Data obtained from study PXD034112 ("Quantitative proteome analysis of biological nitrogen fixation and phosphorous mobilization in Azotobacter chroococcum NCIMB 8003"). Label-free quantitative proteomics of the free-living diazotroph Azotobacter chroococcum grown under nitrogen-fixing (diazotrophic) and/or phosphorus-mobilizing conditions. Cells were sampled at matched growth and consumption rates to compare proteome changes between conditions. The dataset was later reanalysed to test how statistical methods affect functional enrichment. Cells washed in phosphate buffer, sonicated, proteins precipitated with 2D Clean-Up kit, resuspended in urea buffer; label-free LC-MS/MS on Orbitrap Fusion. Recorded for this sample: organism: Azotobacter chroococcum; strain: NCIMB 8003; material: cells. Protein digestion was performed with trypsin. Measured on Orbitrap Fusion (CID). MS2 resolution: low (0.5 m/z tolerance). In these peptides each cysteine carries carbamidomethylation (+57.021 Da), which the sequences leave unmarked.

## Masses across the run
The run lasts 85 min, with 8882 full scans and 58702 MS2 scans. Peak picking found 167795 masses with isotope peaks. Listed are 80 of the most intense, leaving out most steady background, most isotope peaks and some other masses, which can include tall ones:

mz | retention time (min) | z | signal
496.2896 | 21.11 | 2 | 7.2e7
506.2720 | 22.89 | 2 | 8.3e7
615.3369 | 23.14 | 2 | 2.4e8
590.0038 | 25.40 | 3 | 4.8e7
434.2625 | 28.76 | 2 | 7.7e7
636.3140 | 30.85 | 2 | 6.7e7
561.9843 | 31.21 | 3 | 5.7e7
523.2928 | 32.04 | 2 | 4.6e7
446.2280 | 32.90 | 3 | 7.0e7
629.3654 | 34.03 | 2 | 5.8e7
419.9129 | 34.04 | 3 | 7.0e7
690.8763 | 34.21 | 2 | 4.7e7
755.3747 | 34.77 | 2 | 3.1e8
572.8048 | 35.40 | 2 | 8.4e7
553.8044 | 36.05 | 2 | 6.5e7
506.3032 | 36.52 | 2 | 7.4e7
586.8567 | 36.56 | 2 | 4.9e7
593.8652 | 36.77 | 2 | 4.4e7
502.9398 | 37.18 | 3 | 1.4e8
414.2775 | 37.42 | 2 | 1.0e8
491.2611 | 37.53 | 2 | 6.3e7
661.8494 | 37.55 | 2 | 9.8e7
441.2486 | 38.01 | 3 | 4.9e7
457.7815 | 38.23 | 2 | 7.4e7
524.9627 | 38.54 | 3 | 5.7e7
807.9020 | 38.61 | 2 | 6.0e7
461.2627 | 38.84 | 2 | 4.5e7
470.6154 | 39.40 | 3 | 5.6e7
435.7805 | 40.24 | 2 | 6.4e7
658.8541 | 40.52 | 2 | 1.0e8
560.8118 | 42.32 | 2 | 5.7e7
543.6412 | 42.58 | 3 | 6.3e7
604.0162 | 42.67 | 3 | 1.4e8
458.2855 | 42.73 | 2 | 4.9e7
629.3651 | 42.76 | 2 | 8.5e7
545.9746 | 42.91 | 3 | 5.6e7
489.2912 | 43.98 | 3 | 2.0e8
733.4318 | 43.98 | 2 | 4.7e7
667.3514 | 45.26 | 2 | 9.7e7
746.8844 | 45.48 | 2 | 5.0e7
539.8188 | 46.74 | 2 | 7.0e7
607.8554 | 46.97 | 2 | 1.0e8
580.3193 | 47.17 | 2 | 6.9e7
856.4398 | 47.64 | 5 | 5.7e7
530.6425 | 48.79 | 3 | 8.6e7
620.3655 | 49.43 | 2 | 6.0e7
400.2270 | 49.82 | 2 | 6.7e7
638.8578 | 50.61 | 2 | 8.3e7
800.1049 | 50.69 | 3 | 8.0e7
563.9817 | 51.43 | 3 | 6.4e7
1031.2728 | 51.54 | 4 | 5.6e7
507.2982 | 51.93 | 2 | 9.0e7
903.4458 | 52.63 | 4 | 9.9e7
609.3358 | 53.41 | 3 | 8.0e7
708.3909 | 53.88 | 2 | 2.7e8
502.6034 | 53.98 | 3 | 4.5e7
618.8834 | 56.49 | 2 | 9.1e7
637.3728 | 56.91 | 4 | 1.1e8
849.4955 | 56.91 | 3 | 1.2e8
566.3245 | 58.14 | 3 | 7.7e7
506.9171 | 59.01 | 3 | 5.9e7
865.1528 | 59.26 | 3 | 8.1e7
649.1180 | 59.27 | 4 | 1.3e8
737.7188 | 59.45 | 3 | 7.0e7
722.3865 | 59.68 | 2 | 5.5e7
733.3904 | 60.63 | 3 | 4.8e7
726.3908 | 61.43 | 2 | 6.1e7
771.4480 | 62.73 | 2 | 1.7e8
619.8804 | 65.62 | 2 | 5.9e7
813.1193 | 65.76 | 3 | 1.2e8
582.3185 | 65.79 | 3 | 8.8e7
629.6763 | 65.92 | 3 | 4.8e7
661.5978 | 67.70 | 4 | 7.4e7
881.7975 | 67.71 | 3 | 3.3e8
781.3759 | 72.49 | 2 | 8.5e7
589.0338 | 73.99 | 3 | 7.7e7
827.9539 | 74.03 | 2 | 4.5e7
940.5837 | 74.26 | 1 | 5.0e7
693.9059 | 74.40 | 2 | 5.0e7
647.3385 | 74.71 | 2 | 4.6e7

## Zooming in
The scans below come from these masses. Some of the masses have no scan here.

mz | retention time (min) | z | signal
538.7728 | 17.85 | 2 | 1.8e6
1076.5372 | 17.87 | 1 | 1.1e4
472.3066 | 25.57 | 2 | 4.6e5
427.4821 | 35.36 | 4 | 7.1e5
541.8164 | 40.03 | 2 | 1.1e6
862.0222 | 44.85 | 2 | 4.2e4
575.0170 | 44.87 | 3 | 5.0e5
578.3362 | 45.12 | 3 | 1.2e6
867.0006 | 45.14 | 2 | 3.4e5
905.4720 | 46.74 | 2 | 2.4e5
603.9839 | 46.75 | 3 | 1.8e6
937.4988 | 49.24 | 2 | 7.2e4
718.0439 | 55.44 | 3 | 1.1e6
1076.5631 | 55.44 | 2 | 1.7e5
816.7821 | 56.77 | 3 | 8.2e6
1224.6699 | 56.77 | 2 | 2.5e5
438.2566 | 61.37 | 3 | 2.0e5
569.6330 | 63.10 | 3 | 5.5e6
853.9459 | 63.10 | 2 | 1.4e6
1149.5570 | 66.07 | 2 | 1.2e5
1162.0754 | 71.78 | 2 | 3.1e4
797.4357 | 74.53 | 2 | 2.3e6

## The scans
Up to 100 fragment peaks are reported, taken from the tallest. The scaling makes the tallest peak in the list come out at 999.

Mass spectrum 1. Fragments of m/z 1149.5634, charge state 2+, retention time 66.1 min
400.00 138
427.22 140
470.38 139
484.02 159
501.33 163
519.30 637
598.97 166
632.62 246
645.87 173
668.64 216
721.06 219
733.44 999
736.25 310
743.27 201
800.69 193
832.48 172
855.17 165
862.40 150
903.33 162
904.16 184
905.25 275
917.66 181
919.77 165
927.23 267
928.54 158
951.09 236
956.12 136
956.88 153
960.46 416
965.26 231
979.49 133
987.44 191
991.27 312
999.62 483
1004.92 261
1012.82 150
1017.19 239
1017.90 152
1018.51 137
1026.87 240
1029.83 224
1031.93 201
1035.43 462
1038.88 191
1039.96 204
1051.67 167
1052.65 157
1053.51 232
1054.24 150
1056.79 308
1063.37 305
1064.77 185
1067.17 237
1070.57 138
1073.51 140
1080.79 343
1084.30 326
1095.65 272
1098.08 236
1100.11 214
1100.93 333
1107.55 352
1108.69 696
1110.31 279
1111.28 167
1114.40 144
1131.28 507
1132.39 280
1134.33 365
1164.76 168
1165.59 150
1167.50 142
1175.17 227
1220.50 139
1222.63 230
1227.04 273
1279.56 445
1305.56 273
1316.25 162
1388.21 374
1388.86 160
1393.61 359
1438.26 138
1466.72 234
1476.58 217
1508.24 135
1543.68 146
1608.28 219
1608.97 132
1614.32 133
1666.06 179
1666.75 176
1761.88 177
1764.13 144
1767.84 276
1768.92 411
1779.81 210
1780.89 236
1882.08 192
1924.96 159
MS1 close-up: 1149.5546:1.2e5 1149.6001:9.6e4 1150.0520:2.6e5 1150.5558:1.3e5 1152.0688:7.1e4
Peptide call: LCEGACTLNDGFGAVTIGSVEK (confidence 90%)
Interpreted peaks: 519.30 = y5, 733.44 = y7, 832.48 = y8, 903.33 = y9, 905.25 = b8, 960.46 = y10, 1107.55 = y11, 1134.33 = b10, 1279.56 = y13, 1393.61 = y14, 1666.75 = b16, 1767.84 = y17, 1779.81 = b17, 1780.89 = b17 M+1

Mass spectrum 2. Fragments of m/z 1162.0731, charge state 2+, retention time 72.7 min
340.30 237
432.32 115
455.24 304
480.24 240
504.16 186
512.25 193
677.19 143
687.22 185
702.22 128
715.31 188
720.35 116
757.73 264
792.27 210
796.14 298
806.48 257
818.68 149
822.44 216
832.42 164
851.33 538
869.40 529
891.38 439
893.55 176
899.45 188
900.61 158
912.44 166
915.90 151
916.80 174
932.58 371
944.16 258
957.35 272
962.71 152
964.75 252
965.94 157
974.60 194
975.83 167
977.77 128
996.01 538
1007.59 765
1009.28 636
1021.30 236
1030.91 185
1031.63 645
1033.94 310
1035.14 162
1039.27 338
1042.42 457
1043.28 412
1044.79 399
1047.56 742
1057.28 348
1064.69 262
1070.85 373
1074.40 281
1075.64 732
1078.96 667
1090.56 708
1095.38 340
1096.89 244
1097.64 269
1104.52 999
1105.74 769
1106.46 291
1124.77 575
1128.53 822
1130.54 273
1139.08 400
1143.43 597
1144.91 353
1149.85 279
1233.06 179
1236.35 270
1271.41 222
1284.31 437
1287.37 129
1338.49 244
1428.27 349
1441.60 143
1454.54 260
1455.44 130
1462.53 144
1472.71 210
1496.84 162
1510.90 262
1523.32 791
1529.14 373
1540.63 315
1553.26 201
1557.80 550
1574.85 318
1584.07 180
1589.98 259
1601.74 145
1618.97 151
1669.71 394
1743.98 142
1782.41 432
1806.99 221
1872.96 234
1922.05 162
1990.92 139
Peptide call: none found

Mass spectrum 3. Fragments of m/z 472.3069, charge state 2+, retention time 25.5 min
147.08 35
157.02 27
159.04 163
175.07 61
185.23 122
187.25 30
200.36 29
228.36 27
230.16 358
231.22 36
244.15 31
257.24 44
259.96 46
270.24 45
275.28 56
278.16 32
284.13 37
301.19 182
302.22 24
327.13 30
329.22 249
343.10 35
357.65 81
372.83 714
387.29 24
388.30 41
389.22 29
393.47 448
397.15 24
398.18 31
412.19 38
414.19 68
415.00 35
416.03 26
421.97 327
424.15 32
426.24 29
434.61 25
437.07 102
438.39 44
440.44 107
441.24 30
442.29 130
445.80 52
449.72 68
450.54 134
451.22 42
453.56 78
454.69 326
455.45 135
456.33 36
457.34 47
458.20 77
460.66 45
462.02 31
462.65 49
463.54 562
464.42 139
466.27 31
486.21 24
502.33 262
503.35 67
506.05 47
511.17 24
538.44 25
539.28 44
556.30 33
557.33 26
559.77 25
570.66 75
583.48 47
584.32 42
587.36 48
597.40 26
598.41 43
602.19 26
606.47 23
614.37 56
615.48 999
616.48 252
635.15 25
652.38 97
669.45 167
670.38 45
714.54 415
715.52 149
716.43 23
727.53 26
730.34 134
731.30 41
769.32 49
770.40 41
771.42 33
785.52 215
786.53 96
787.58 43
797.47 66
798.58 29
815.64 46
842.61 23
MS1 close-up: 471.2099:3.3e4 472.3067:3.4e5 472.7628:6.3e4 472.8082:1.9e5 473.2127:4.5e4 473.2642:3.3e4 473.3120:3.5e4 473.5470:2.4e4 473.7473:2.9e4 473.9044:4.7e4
Peptide call: TGAVINIKK (confidence 99%)
Interpreted peaks: 147.08 = y1, 159.04 = b2, 230.16 = b3, 257.24 = y2-H2O, 275.28 = y2, 301.19 = a4, 329.22 = b4, 388.30 = y3, 393.47 = y7 2+, 421.97 = y8 2+, 442.29 = b5, 463.54 = p-H2O 2+, 502.33 = y4, 503.35 = y4 M+1, 539.28 = b6-NH3, 556.30 = b6, 598.41 = y5-NH3, 615.48 = y5, 616.48 = y5 M+1, 652.38 = b7-NH3, 669.45 = b7, 670.38 = b7 M+1, 714.54 = y6, 715.52 = y6 M+1, 785.52 = y7, 786.53 = y7 M+1, 797.47 = b8, 798.58 = b8 M+1, 842.61 = y8

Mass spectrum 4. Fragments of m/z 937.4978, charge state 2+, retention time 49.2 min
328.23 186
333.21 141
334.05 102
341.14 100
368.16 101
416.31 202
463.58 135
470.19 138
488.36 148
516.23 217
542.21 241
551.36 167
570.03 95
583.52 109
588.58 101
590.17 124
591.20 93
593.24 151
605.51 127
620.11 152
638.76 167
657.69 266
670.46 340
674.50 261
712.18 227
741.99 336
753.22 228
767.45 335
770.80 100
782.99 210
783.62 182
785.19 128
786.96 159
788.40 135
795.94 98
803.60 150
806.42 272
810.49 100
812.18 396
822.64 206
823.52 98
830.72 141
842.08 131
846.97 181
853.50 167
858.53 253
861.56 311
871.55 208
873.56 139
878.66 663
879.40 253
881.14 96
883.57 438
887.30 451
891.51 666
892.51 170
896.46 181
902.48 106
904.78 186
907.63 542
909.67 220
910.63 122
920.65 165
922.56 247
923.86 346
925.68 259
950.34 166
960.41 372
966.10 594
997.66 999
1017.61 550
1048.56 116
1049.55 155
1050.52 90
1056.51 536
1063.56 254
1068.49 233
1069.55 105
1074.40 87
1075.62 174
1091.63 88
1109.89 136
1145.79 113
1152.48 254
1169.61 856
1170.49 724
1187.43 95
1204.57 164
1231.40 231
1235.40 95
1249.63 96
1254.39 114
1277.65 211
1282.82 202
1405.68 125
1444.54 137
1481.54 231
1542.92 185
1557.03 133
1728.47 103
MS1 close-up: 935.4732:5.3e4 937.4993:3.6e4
Peptide call: VYNQSLTATLIEAHGEK (confidence 99%)
Interpreted peaks: 333.21 = y3, 470.19 = y4, 488.36 = b4-NH3, 670.46 = y6, 783.62 = y7, 788.40 = b7-H2O, 806.42 = b7, 896.46 = y8, 997.66 = y9, 1068.49 = y10, 1069.55 = y10 M+1, 1091.63 = b10, 1169.61 = y11, 1170.49 = y11 M+1, 1204.57 = b11, 1282.82 = y12

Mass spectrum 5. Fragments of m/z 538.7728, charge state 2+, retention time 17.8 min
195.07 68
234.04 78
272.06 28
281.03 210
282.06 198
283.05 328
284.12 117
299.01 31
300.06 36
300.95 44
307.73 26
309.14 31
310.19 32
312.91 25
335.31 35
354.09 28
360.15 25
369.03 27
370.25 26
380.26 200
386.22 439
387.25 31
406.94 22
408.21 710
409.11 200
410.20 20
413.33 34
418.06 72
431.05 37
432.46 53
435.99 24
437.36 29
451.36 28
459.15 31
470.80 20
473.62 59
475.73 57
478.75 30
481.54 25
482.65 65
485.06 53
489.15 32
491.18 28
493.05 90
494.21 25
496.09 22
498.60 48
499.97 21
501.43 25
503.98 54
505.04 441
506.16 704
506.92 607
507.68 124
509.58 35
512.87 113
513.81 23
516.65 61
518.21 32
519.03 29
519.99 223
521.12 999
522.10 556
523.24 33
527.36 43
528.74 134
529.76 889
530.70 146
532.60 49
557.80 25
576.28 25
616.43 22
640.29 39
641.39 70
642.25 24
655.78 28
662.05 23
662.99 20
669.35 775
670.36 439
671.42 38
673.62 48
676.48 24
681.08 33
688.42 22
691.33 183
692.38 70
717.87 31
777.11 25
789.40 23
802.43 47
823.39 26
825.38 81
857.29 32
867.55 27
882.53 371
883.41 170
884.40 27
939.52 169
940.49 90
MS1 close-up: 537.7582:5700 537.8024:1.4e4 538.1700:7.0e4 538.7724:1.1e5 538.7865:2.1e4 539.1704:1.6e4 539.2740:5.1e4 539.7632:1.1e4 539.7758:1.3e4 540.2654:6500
Peptide call: HGGGVPADNPR (confidence 99%)
Interpreted peaks: 195.07 = b2, 234.04 = b3-H2O, 309.14 = b4, 380.26 = a5, 386.22 = y3, 387.25 = y3 M+1, 408.21 = b5, 409.11 = b5 M+1, 529.76 = p-H2O 2+, 576.28 = b7, 669.35 = y6, 670.36 = y6 M+1, 691.33 = b8, 692.38 = b8 M+1, 825.38 = y8, 882.53 = y9, 883.41 = y9 M+1, 939.52 = y10, 940.49 = y10 M+1

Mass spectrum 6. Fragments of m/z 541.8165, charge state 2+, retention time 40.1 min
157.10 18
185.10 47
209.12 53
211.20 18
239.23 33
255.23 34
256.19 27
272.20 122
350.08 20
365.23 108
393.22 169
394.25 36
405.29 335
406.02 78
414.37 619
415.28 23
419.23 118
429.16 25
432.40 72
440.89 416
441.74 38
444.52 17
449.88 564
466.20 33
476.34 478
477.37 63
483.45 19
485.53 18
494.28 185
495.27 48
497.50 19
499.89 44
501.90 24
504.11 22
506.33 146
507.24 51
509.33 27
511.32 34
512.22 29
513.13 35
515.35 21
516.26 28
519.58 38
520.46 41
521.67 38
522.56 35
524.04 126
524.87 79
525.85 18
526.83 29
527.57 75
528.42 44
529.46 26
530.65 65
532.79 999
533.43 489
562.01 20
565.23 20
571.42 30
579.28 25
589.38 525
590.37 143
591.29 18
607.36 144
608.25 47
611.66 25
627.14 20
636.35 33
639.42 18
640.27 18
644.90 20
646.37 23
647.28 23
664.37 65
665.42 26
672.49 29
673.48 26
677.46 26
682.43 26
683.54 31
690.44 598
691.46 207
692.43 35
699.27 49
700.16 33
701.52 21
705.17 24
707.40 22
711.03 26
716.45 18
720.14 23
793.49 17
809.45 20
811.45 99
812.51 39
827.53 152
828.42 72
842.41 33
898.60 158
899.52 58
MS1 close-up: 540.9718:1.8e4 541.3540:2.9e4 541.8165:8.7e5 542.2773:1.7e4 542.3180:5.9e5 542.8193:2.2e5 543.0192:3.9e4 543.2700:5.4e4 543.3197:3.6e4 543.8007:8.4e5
Peptide call: ALAHTLGFPR (confidence 99%)
Interpreted peaks: 185.10 = b2, 256.19 = b3, 272.20 = y2, 365.23 = a4, 393.22 = b4, 394.25 = b4 M+1, 414.37 = y7 2+, 419.23 = y3, 440.89 = y8-H2O 2+, 449.88 = y8 2+, 476.34 = y4, 477.37 = y4 M+1, 494.28 = b5, 495.27 = b5 M+1, 506.33 = y9 2+, 532.79 = p-H2O 2+, 589.38 = y5, 590.37 = y5 M+1, 607.36 = b6, 608.25 = b6 M+1, 646.37 = b7-H2O, 664.37 = b7, 665.42 = b7 M+1, 672.49 = y6-H2O, 690.44 = y6, 691.46 = y6 M+1, 793.49 = b8-H2O, 809.45 = y7-H2O, 811.45 = b8, 812.51 = b8 M+1, 827.53 = y7, 828.42 = y7 M+1, 898.60 = y8, 899.52 = y8 M+1

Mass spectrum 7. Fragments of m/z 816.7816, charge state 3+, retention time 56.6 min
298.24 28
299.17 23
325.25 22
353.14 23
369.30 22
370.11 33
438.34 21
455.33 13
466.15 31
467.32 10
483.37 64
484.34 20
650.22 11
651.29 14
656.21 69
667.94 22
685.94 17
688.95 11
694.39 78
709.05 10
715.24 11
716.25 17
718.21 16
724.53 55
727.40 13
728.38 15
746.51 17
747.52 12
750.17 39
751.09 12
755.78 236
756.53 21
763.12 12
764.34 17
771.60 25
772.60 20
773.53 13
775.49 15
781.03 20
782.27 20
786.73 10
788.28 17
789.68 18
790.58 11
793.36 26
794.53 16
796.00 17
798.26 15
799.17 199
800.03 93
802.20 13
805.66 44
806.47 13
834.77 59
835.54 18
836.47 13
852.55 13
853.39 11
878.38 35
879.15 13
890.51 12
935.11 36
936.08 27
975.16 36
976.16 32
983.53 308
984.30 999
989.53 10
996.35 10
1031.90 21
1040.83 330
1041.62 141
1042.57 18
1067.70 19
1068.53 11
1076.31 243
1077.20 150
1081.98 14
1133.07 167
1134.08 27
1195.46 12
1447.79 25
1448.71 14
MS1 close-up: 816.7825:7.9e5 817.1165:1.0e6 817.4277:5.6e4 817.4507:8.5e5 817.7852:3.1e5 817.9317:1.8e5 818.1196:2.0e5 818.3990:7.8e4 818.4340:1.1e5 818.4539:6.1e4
Peptide call: AIIANPNSAPEQRWEAQIALQK (confidence 99%)
Interpreted peaks: 298.24 = b3, 369.30 = b4, 483.37 = b5, 484.34 = b5 M+1, 656.21 = y17 3+, 694.39 = b7, 755.78 = y20 3+, 771.60 = y7, 793.36 = y21 3+, 799.17 = y13 2+, 834.77 = y14 2+, 878.38 = y15 2+, 935.11 = y16 2+, 983.53 = y17 2+, 1040.83 = y18 2+, 1076.31 = y19 2+, 1133.07 = y20 2+

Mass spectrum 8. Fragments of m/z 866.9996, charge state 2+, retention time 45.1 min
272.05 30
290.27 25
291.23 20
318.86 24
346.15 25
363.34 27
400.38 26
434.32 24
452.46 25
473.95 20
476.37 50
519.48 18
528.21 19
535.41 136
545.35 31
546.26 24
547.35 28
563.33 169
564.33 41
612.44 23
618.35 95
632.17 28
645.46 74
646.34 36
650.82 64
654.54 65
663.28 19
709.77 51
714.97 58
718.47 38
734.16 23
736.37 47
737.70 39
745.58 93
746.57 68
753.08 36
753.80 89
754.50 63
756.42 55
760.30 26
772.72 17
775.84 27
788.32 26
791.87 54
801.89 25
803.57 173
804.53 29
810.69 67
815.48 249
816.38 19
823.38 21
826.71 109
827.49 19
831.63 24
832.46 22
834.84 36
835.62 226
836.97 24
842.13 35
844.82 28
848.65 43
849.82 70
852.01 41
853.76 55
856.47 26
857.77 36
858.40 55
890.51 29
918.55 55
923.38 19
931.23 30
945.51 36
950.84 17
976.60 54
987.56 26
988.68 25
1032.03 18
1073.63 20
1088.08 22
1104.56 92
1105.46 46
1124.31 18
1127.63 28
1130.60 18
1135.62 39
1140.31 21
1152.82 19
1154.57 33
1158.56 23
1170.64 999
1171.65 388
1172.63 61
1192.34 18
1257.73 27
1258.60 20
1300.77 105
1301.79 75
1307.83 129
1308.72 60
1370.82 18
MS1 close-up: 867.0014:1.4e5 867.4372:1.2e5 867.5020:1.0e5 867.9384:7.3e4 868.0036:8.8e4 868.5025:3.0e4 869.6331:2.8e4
Peptide call: LLAQHPQAEVAVITSR (confidence 99%)
Interpreted peaks: 363.34 = y3, 476.37 = y4, 535.41 = a5, 545.35 = b5-H2O, 563.33 = b5, 564.33 = b5 M+1, 745.58 = y7, 753.80 = y14 2+, 856.47 = y8-H2O, 945.51 = y9, 1158.56 = b11, 1170.64 = y11, 1171.65 = y11 M+1, 1257.73 = b12, 1258.60 = b12 M+1, 1307.83 = y12, 1308.72 = y12 M+1, 1370.82 = b13

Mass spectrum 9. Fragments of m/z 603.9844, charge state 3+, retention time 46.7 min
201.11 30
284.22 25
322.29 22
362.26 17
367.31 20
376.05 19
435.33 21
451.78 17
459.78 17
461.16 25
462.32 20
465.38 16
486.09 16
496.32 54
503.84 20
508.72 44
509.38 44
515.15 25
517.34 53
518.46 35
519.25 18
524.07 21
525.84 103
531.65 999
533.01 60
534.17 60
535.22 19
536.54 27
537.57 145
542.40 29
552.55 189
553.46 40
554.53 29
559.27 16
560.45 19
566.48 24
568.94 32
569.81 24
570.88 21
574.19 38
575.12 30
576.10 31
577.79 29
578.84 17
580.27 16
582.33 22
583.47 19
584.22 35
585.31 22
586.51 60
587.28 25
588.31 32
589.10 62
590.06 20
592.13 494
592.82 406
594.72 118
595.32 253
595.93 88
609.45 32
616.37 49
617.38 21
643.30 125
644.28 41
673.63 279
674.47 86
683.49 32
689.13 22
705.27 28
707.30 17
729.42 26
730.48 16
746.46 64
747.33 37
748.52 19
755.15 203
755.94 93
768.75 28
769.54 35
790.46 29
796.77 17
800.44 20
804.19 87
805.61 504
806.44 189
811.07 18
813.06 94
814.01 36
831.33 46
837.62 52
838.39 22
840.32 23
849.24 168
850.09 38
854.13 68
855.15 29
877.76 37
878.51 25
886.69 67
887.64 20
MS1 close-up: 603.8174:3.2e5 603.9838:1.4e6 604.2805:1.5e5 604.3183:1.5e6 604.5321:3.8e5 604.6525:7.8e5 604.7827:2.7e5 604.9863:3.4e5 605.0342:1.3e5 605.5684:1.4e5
Peptide call: LSTYELSNRPDVPYR (confidence 99%)
Interpreted peaks: 201.11 = b2, 435.33 = y3, 537.57 = y13 3+, 552.55 = y9 2+, 673.63 = y11 2+, 746.46 = y6, 747.33 = y6 M+1, 755.15 = y12 2+, 805.61 = y13 2+, 849.24 = y14 2+

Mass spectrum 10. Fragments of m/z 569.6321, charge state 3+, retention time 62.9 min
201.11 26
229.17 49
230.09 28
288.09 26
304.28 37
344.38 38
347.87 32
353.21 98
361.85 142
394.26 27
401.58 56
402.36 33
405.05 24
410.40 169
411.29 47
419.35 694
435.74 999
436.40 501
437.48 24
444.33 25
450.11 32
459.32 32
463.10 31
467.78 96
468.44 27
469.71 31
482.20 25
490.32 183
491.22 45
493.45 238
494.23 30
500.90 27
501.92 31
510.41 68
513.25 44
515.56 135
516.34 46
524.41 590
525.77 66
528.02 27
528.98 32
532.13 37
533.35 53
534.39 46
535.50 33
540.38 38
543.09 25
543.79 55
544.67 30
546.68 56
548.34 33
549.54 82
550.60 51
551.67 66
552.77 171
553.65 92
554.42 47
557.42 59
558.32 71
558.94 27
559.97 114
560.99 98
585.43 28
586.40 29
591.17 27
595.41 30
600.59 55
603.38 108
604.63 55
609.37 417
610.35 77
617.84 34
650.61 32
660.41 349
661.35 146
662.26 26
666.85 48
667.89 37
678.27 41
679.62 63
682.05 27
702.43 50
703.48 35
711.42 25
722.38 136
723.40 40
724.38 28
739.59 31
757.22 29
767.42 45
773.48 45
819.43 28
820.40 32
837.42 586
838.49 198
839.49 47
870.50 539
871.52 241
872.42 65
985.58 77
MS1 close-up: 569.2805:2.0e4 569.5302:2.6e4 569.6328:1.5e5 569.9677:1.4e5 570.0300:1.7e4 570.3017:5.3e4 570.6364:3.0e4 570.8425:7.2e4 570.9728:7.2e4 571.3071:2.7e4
Peptide call: GHQASQLDPLGLWER (confidence 99%)
Interpreted peaks: 304.28 = y2, 361.85 = b7 2+, 394.26 = b4, 410.40 = b8-H2O 2+, 419.35 = b8 2+, 435.74 = y7 2+, 467.78 = b9 2+, 490.32 = y3, 491.22 = y3 M+1, 493.45 = y8 2+, 515.56 = b10-H2O 2+, 524.41 = b10 2+, 552.77 = b11 2+, 603.38 = y4, 609.37 = b6 or b12 2+, 660.41 = y5, 661.35 = y5 M+1, 722.38 = b7, 723.40 = b7 M+1, 773.48 = y6, 837.42 = b8, 838.49 = b8 M+1, 870.50 = y7, 871.52 = y7 M+1, 985.58 = y8

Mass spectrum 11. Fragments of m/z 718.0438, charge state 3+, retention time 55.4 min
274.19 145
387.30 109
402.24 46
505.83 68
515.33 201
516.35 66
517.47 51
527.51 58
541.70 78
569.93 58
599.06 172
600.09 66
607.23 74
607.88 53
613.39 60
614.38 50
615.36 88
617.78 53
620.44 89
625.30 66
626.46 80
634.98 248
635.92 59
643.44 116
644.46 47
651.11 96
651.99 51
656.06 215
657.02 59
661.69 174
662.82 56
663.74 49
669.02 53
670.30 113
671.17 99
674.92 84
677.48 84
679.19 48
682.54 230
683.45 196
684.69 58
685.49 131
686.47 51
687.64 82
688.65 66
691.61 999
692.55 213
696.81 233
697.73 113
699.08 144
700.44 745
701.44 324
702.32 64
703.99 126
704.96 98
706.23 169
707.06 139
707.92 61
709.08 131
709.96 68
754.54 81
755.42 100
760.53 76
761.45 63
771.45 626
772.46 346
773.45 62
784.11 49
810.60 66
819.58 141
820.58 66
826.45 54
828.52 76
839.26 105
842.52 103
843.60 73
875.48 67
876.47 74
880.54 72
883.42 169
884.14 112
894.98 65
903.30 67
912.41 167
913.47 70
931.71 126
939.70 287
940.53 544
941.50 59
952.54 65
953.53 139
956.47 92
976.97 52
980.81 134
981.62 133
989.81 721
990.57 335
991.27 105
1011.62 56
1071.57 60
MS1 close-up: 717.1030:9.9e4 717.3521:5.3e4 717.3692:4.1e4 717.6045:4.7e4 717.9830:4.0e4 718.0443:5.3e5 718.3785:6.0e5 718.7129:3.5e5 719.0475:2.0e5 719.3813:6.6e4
Peptide call: GQHFDQLIAADNAAGQQLVR (confidence 99%)
Interpreted peaks: 274.19 = y2, 387.30 = y3, 515.33 = y4, 516.35 = y4 M+1, 599.06 = b11 2+ or y12-NH3 2+, 643.44 = y5, 644.46 = y5 M+1, 656.06 = b12 2+, 691.61 = b13 2+, 700.44 = y6, 701.44 = y6 M+1, 755.42 = b15 2+, 771.45 = y7, 772.46 = y7 M+1, 819.58 = b16 2+, 826.45 = b7, 842.52 = y8, 883.42 = b17 2+, 956.47 = y9, 989.81 = b19 2+, 1071.57 = y10

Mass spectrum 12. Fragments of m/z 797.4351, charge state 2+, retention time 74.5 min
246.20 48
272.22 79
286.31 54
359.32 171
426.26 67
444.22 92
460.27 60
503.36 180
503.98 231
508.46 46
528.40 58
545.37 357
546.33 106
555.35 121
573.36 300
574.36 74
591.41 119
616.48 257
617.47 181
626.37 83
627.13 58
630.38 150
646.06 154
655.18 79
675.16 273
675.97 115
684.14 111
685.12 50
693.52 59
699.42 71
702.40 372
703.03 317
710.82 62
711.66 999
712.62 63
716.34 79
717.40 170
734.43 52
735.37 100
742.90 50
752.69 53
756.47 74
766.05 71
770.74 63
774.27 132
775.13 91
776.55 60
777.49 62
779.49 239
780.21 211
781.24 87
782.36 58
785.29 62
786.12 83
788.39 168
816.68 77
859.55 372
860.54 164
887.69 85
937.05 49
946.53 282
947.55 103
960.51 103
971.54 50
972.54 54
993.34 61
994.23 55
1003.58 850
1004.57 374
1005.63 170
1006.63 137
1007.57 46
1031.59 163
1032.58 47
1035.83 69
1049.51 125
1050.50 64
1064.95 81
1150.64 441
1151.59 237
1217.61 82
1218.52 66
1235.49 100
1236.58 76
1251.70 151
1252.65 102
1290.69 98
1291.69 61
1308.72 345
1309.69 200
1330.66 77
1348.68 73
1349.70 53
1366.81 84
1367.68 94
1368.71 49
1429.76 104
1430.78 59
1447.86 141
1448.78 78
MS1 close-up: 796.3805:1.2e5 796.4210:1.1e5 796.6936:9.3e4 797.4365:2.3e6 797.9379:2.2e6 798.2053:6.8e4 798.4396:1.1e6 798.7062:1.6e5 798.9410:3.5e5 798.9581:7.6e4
Peptide call: TAIGTFGSGWAWLVK (confidence 99%)
Interpreted peaks: 246.20 = y2, 286.31 = b3, 359.32 = y3, 426.26 = b5-H2O, 444.22 = b5, 528.40 = y4-NH3, 545.37 = y4, 546.33 = y4 M+1, 573.36 = b6-H2O, 591.41 = b6, 616.48 = y5, 626.37 = y11 2+, 630.38 = b7-H2O, 646.06 = y12-H2O 2+, 702.40 = y13-H2O 2+, 711.66 = y13 2+, 717.40 = b8-H2O, 735.37 = b8, 788.39 = p-H2O 2+, 859.55 = y7, 860.54 = y7 M+1, 946.53 = y8, 947.55 = y8 M+1, 960.51 = b10-H2O, 1003.58 = y9, 1004.57 = y9 M+1, 1031.59 = b11-H2O, 1032.58 = b11-H2O M+1, 1049.51 = b11, 1050.50 = b11 M+1, 1150.64 = y10, 1151.59 = y10 M+1, 1217.61 = b12-H2O, 1218.52 = b12-H2O M+1, 1235.49 = b12, 1236.58 = b12 M+1, 1251.70 = y11, 1252.65 = y11 M+1, 1290.69 = y12-H2O, 1308.72 = y12, 1309.69 = y12 M+1, 1330.66 = b13-H2O, 1348.68 = b13, 1349.70 = b13 M+1, 1429.76 = b14-H2O, 1430.78 = b14-H2O M+1, 1447.86 = b14, 1448.78 = b14 M+1

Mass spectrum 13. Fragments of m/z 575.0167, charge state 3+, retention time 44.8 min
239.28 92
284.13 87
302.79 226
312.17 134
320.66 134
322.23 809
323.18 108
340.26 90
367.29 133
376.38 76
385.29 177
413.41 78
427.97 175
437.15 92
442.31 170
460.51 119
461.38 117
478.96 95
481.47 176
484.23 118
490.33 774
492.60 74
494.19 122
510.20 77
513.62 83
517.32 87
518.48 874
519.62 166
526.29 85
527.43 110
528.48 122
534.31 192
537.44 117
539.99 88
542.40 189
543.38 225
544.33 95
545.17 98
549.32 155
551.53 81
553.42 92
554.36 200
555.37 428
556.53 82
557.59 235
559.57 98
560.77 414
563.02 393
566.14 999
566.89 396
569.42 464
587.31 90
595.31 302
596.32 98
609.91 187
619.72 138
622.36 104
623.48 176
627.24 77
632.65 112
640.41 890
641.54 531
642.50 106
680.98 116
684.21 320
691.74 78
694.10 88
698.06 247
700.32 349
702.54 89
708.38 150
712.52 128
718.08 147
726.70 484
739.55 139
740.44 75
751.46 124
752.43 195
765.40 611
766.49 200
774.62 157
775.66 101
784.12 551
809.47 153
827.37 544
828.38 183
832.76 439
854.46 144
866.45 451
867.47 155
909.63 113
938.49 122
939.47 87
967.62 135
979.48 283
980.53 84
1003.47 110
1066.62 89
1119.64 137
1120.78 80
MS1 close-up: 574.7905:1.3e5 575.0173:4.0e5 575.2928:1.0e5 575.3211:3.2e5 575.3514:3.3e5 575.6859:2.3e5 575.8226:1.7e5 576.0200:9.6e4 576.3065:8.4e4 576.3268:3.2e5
Peptide call: RYQRPLGLVPTIGPR (confidence 99%)
Interpreted peaks: 302.79 = b4 2+, 442.31 = y4, 492.60 = b8 2+, 542.40 = b9 2+, 543.38 = y5, 544.33 = y5 M+1, 560.77 = y11 2+, 569.42 = p-H2O 3+, 587.31 = b4-NH3, 640.41 = y6, 698.06 = b12 2+, 702.54 = y13 2+, 726.70 = b13 2+, 739.55 = y7, 740.44 = y7 M+1, 784.12 = y14 2+, 909.63 = y9, 1119.64 = y11, 1120.78 = y11 M+1

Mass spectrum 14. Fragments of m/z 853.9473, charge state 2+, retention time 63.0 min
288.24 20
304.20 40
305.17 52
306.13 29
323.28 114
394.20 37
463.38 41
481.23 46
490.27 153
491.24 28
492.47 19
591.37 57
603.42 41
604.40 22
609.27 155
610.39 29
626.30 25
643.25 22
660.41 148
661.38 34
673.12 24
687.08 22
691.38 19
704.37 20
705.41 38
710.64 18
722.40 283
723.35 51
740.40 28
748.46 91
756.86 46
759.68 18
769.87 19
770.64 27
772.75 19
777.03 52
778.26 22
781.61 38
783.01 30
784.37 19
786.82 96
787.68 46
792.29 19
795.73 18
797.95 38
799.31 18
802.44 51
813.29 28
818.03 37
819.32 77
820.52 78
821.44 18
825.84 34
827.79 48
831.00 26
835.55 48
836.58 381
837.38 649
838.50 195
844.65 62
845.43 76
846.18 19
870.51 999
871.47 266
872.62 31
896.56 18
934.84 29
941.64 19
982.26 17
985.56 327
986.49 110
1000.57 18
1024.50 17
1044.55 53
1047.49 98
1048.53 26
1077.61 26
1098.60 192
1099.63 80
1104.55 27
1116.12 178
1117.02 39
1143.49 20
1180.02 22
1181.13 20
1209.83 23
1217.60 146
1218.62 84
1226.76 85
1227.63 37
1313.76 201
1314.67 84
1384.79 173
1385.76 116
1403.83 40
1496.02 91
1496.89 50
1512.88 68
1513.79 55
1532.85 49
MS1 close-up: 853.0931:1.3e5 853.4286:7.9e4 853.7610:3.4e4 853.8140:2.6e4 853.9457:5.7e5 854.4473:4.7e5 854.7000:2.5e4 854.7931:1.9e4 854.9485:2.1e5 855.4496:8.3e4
The same neutral mass as scan 10, at another charge and at about the same time. Recurring here: scan 10's b7, b8, y2, y3, y4, y5, y7 and y8.
Peptide call: GHQASQLDPLGLWER (confidence 99%)
Interpreted peaks: 304.20 = y2, 305.17 = b3-H2O, 323.28 = b3, 394.20 = b4, 463.38 = b5-H2O, 481.23 = b5, 490.27 = y3, 491.24 = y3 M+1, 591.37 = b6-H2O, 603.42 = y4, 609.27 = b6, 610.39 = b6 M+1, 660.41 = y5, 661.38 = y5 M+1, 704.37 = b7-H2O, 705.41 = b7-NH3, 722.40 = b7, 723.35 = b7 M+1, 819.32 = b8-H2O, 837.38 = b8, 838.50 = b8 M+1, 870.51 = y7, 871.47 = y7 M+1, 985.56 = y8, 986.49 = y8 M+1, 1047.49 = b10, 1048.53 = b10 M+1, 1098.60 = y9, 1099.63 = y9 M+1, 1104.55 = b11, 1217.60 = b12, 1218.62 = b12 M+1, 1226.76 = y10, 1227.63 = y10 M+1, 1313.76 = y11, 1314.67 = y11 M+1, 1384.79 = y12, 1403.83 = b13, 1512.88 = y13, 1513.79 = y13 M+1, 1532.85 = b14

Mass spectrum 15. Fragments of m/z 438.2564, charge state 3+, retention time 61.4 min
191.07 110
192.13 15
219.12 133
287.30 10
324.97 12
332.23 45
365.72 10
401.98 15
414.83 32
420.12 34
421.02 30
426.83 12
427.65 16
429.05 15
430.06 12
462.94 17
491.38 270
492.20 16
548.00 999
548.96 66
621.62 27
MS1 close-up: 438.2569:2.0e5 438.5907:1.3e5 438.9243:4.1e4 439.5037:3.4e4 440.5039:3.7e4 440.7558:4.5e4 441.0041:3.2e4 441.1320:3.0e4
Peptide call: AFLGELGLSLHR (confidence 90%)
Interpreted peaks: 191.07 = a2, 219.12 = b2, 332.23 = b3, 414.83 = y11 3+, 491.38 = y9 2+, 548.00 = y10 2+, 621.62 = y11 2+

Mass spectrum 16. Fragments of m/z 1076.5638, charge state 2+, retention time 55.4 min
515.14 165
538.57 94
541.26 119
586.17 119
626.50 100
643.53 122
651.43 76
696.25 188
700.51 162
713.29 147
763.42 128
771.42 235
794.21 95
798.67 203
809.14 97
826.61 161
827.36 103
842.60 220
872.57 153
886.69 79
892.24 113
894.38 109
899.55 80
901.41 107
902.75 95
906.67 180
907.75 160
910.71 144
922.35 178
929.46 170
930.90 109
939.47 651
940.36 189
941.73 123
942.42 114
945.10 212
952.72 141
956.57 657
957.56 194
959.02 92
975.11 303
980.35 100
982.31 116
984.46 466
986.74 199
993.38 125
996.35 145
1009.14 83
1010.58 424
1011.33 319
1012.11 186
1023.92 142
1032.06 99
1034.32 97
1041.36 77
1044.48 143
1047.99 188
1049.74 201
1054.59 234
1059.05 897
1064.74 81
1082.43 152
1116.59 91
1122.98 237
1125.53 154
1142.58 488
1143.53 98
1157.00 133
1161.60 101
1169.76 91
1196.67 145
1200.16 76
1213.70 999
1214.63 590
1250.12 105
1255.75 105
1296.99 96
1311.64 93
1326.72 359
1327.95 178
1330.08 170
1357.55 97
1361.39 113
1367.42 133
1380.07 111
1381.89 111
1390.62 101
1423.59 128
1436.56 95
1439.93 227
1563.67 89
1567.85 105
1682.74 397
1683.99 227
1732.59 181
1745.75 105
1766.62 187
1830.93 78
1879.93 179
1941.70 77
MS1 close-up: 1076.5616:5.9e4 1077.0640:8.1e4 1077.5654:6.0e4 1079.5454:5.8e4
The same neutral mass as scan 11, at another charge and at about the same time. Shared peaks include scan 11's y5, y6, y7, y8 and y9.
Peptide call: GQHFDQLIAADNAAGQQLVR (confidence 99%)
Interpreted peaks: 643.53 = y5, 696.25 = b6-NH3, 700.51 = y6, 713.29 = b6, 771.42 = y7, 842.60 = y8, 939.47 = b8, 940.36 = b8 M+1, 956.57 = y9, 957.56 = y9 M+1, 975.11 = y18-H2O 2+, 984.46 = y18 2+, 1010.58 = b9, 1054.59 = y10-NH3, 1142.58 = y11, 1143.53 = y11 M+1, 1196.67 = b11, 1213.70 = y12, 1214.63 = y12 M+1, 1326.72 = y13, 1439.93 = y14, 1567.85 = y15, 1682.74 = y16

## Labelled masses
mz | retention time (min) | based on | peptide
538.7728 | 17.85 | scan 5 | HGGGVPADNPR
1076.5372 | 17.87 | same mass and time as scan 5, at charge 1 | HGGGVPADNPR
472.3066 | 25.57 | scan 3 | TGAVINIKK
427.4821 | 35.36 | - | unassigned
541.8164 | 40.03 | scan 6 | ALAHTLGFPR
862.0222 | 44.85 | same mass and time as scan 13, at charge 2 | RYQRPLGLVPTIGPR
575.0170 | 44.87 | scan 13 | RYQRPLGLVPTIGPR
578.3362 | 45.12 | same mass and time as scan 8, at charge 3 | LLAQHPQAEVAVITSR
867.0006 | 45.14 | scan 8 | LLAQHPQAEVAVITSR
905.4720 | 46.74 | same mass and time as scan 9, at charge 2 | LSTYELSNRPDVPYR
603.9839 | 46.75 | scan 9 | LSTYELSNRPDVPYR
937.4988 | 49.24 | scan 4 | VYNQSLTATLIEAHGEK
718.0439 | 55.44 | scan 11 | GQHFDQLIAADNAAGQQLVR
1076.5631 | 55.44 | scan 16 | GQHFDQLIAADNAAGQQLVR
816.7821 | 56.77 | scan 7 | AIIANPNSAPEQRWEAQIALQK
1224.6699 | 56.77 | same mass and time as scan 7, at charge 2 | AIIANPNSAPEQRWEAQIALQK
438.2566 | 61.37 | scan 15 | AFLGELGLSLHR
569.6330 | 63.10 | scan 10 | GHQASQLDPLGLWER
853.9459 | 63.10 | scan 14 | GHQASQLDPLGLWER
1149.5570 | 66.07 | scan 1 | LCEGACTLNDGFGAVTIGSVEK
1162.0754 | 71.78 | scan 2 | unassigned
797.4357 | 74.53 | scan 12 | TAIGTFGSGWAWLVK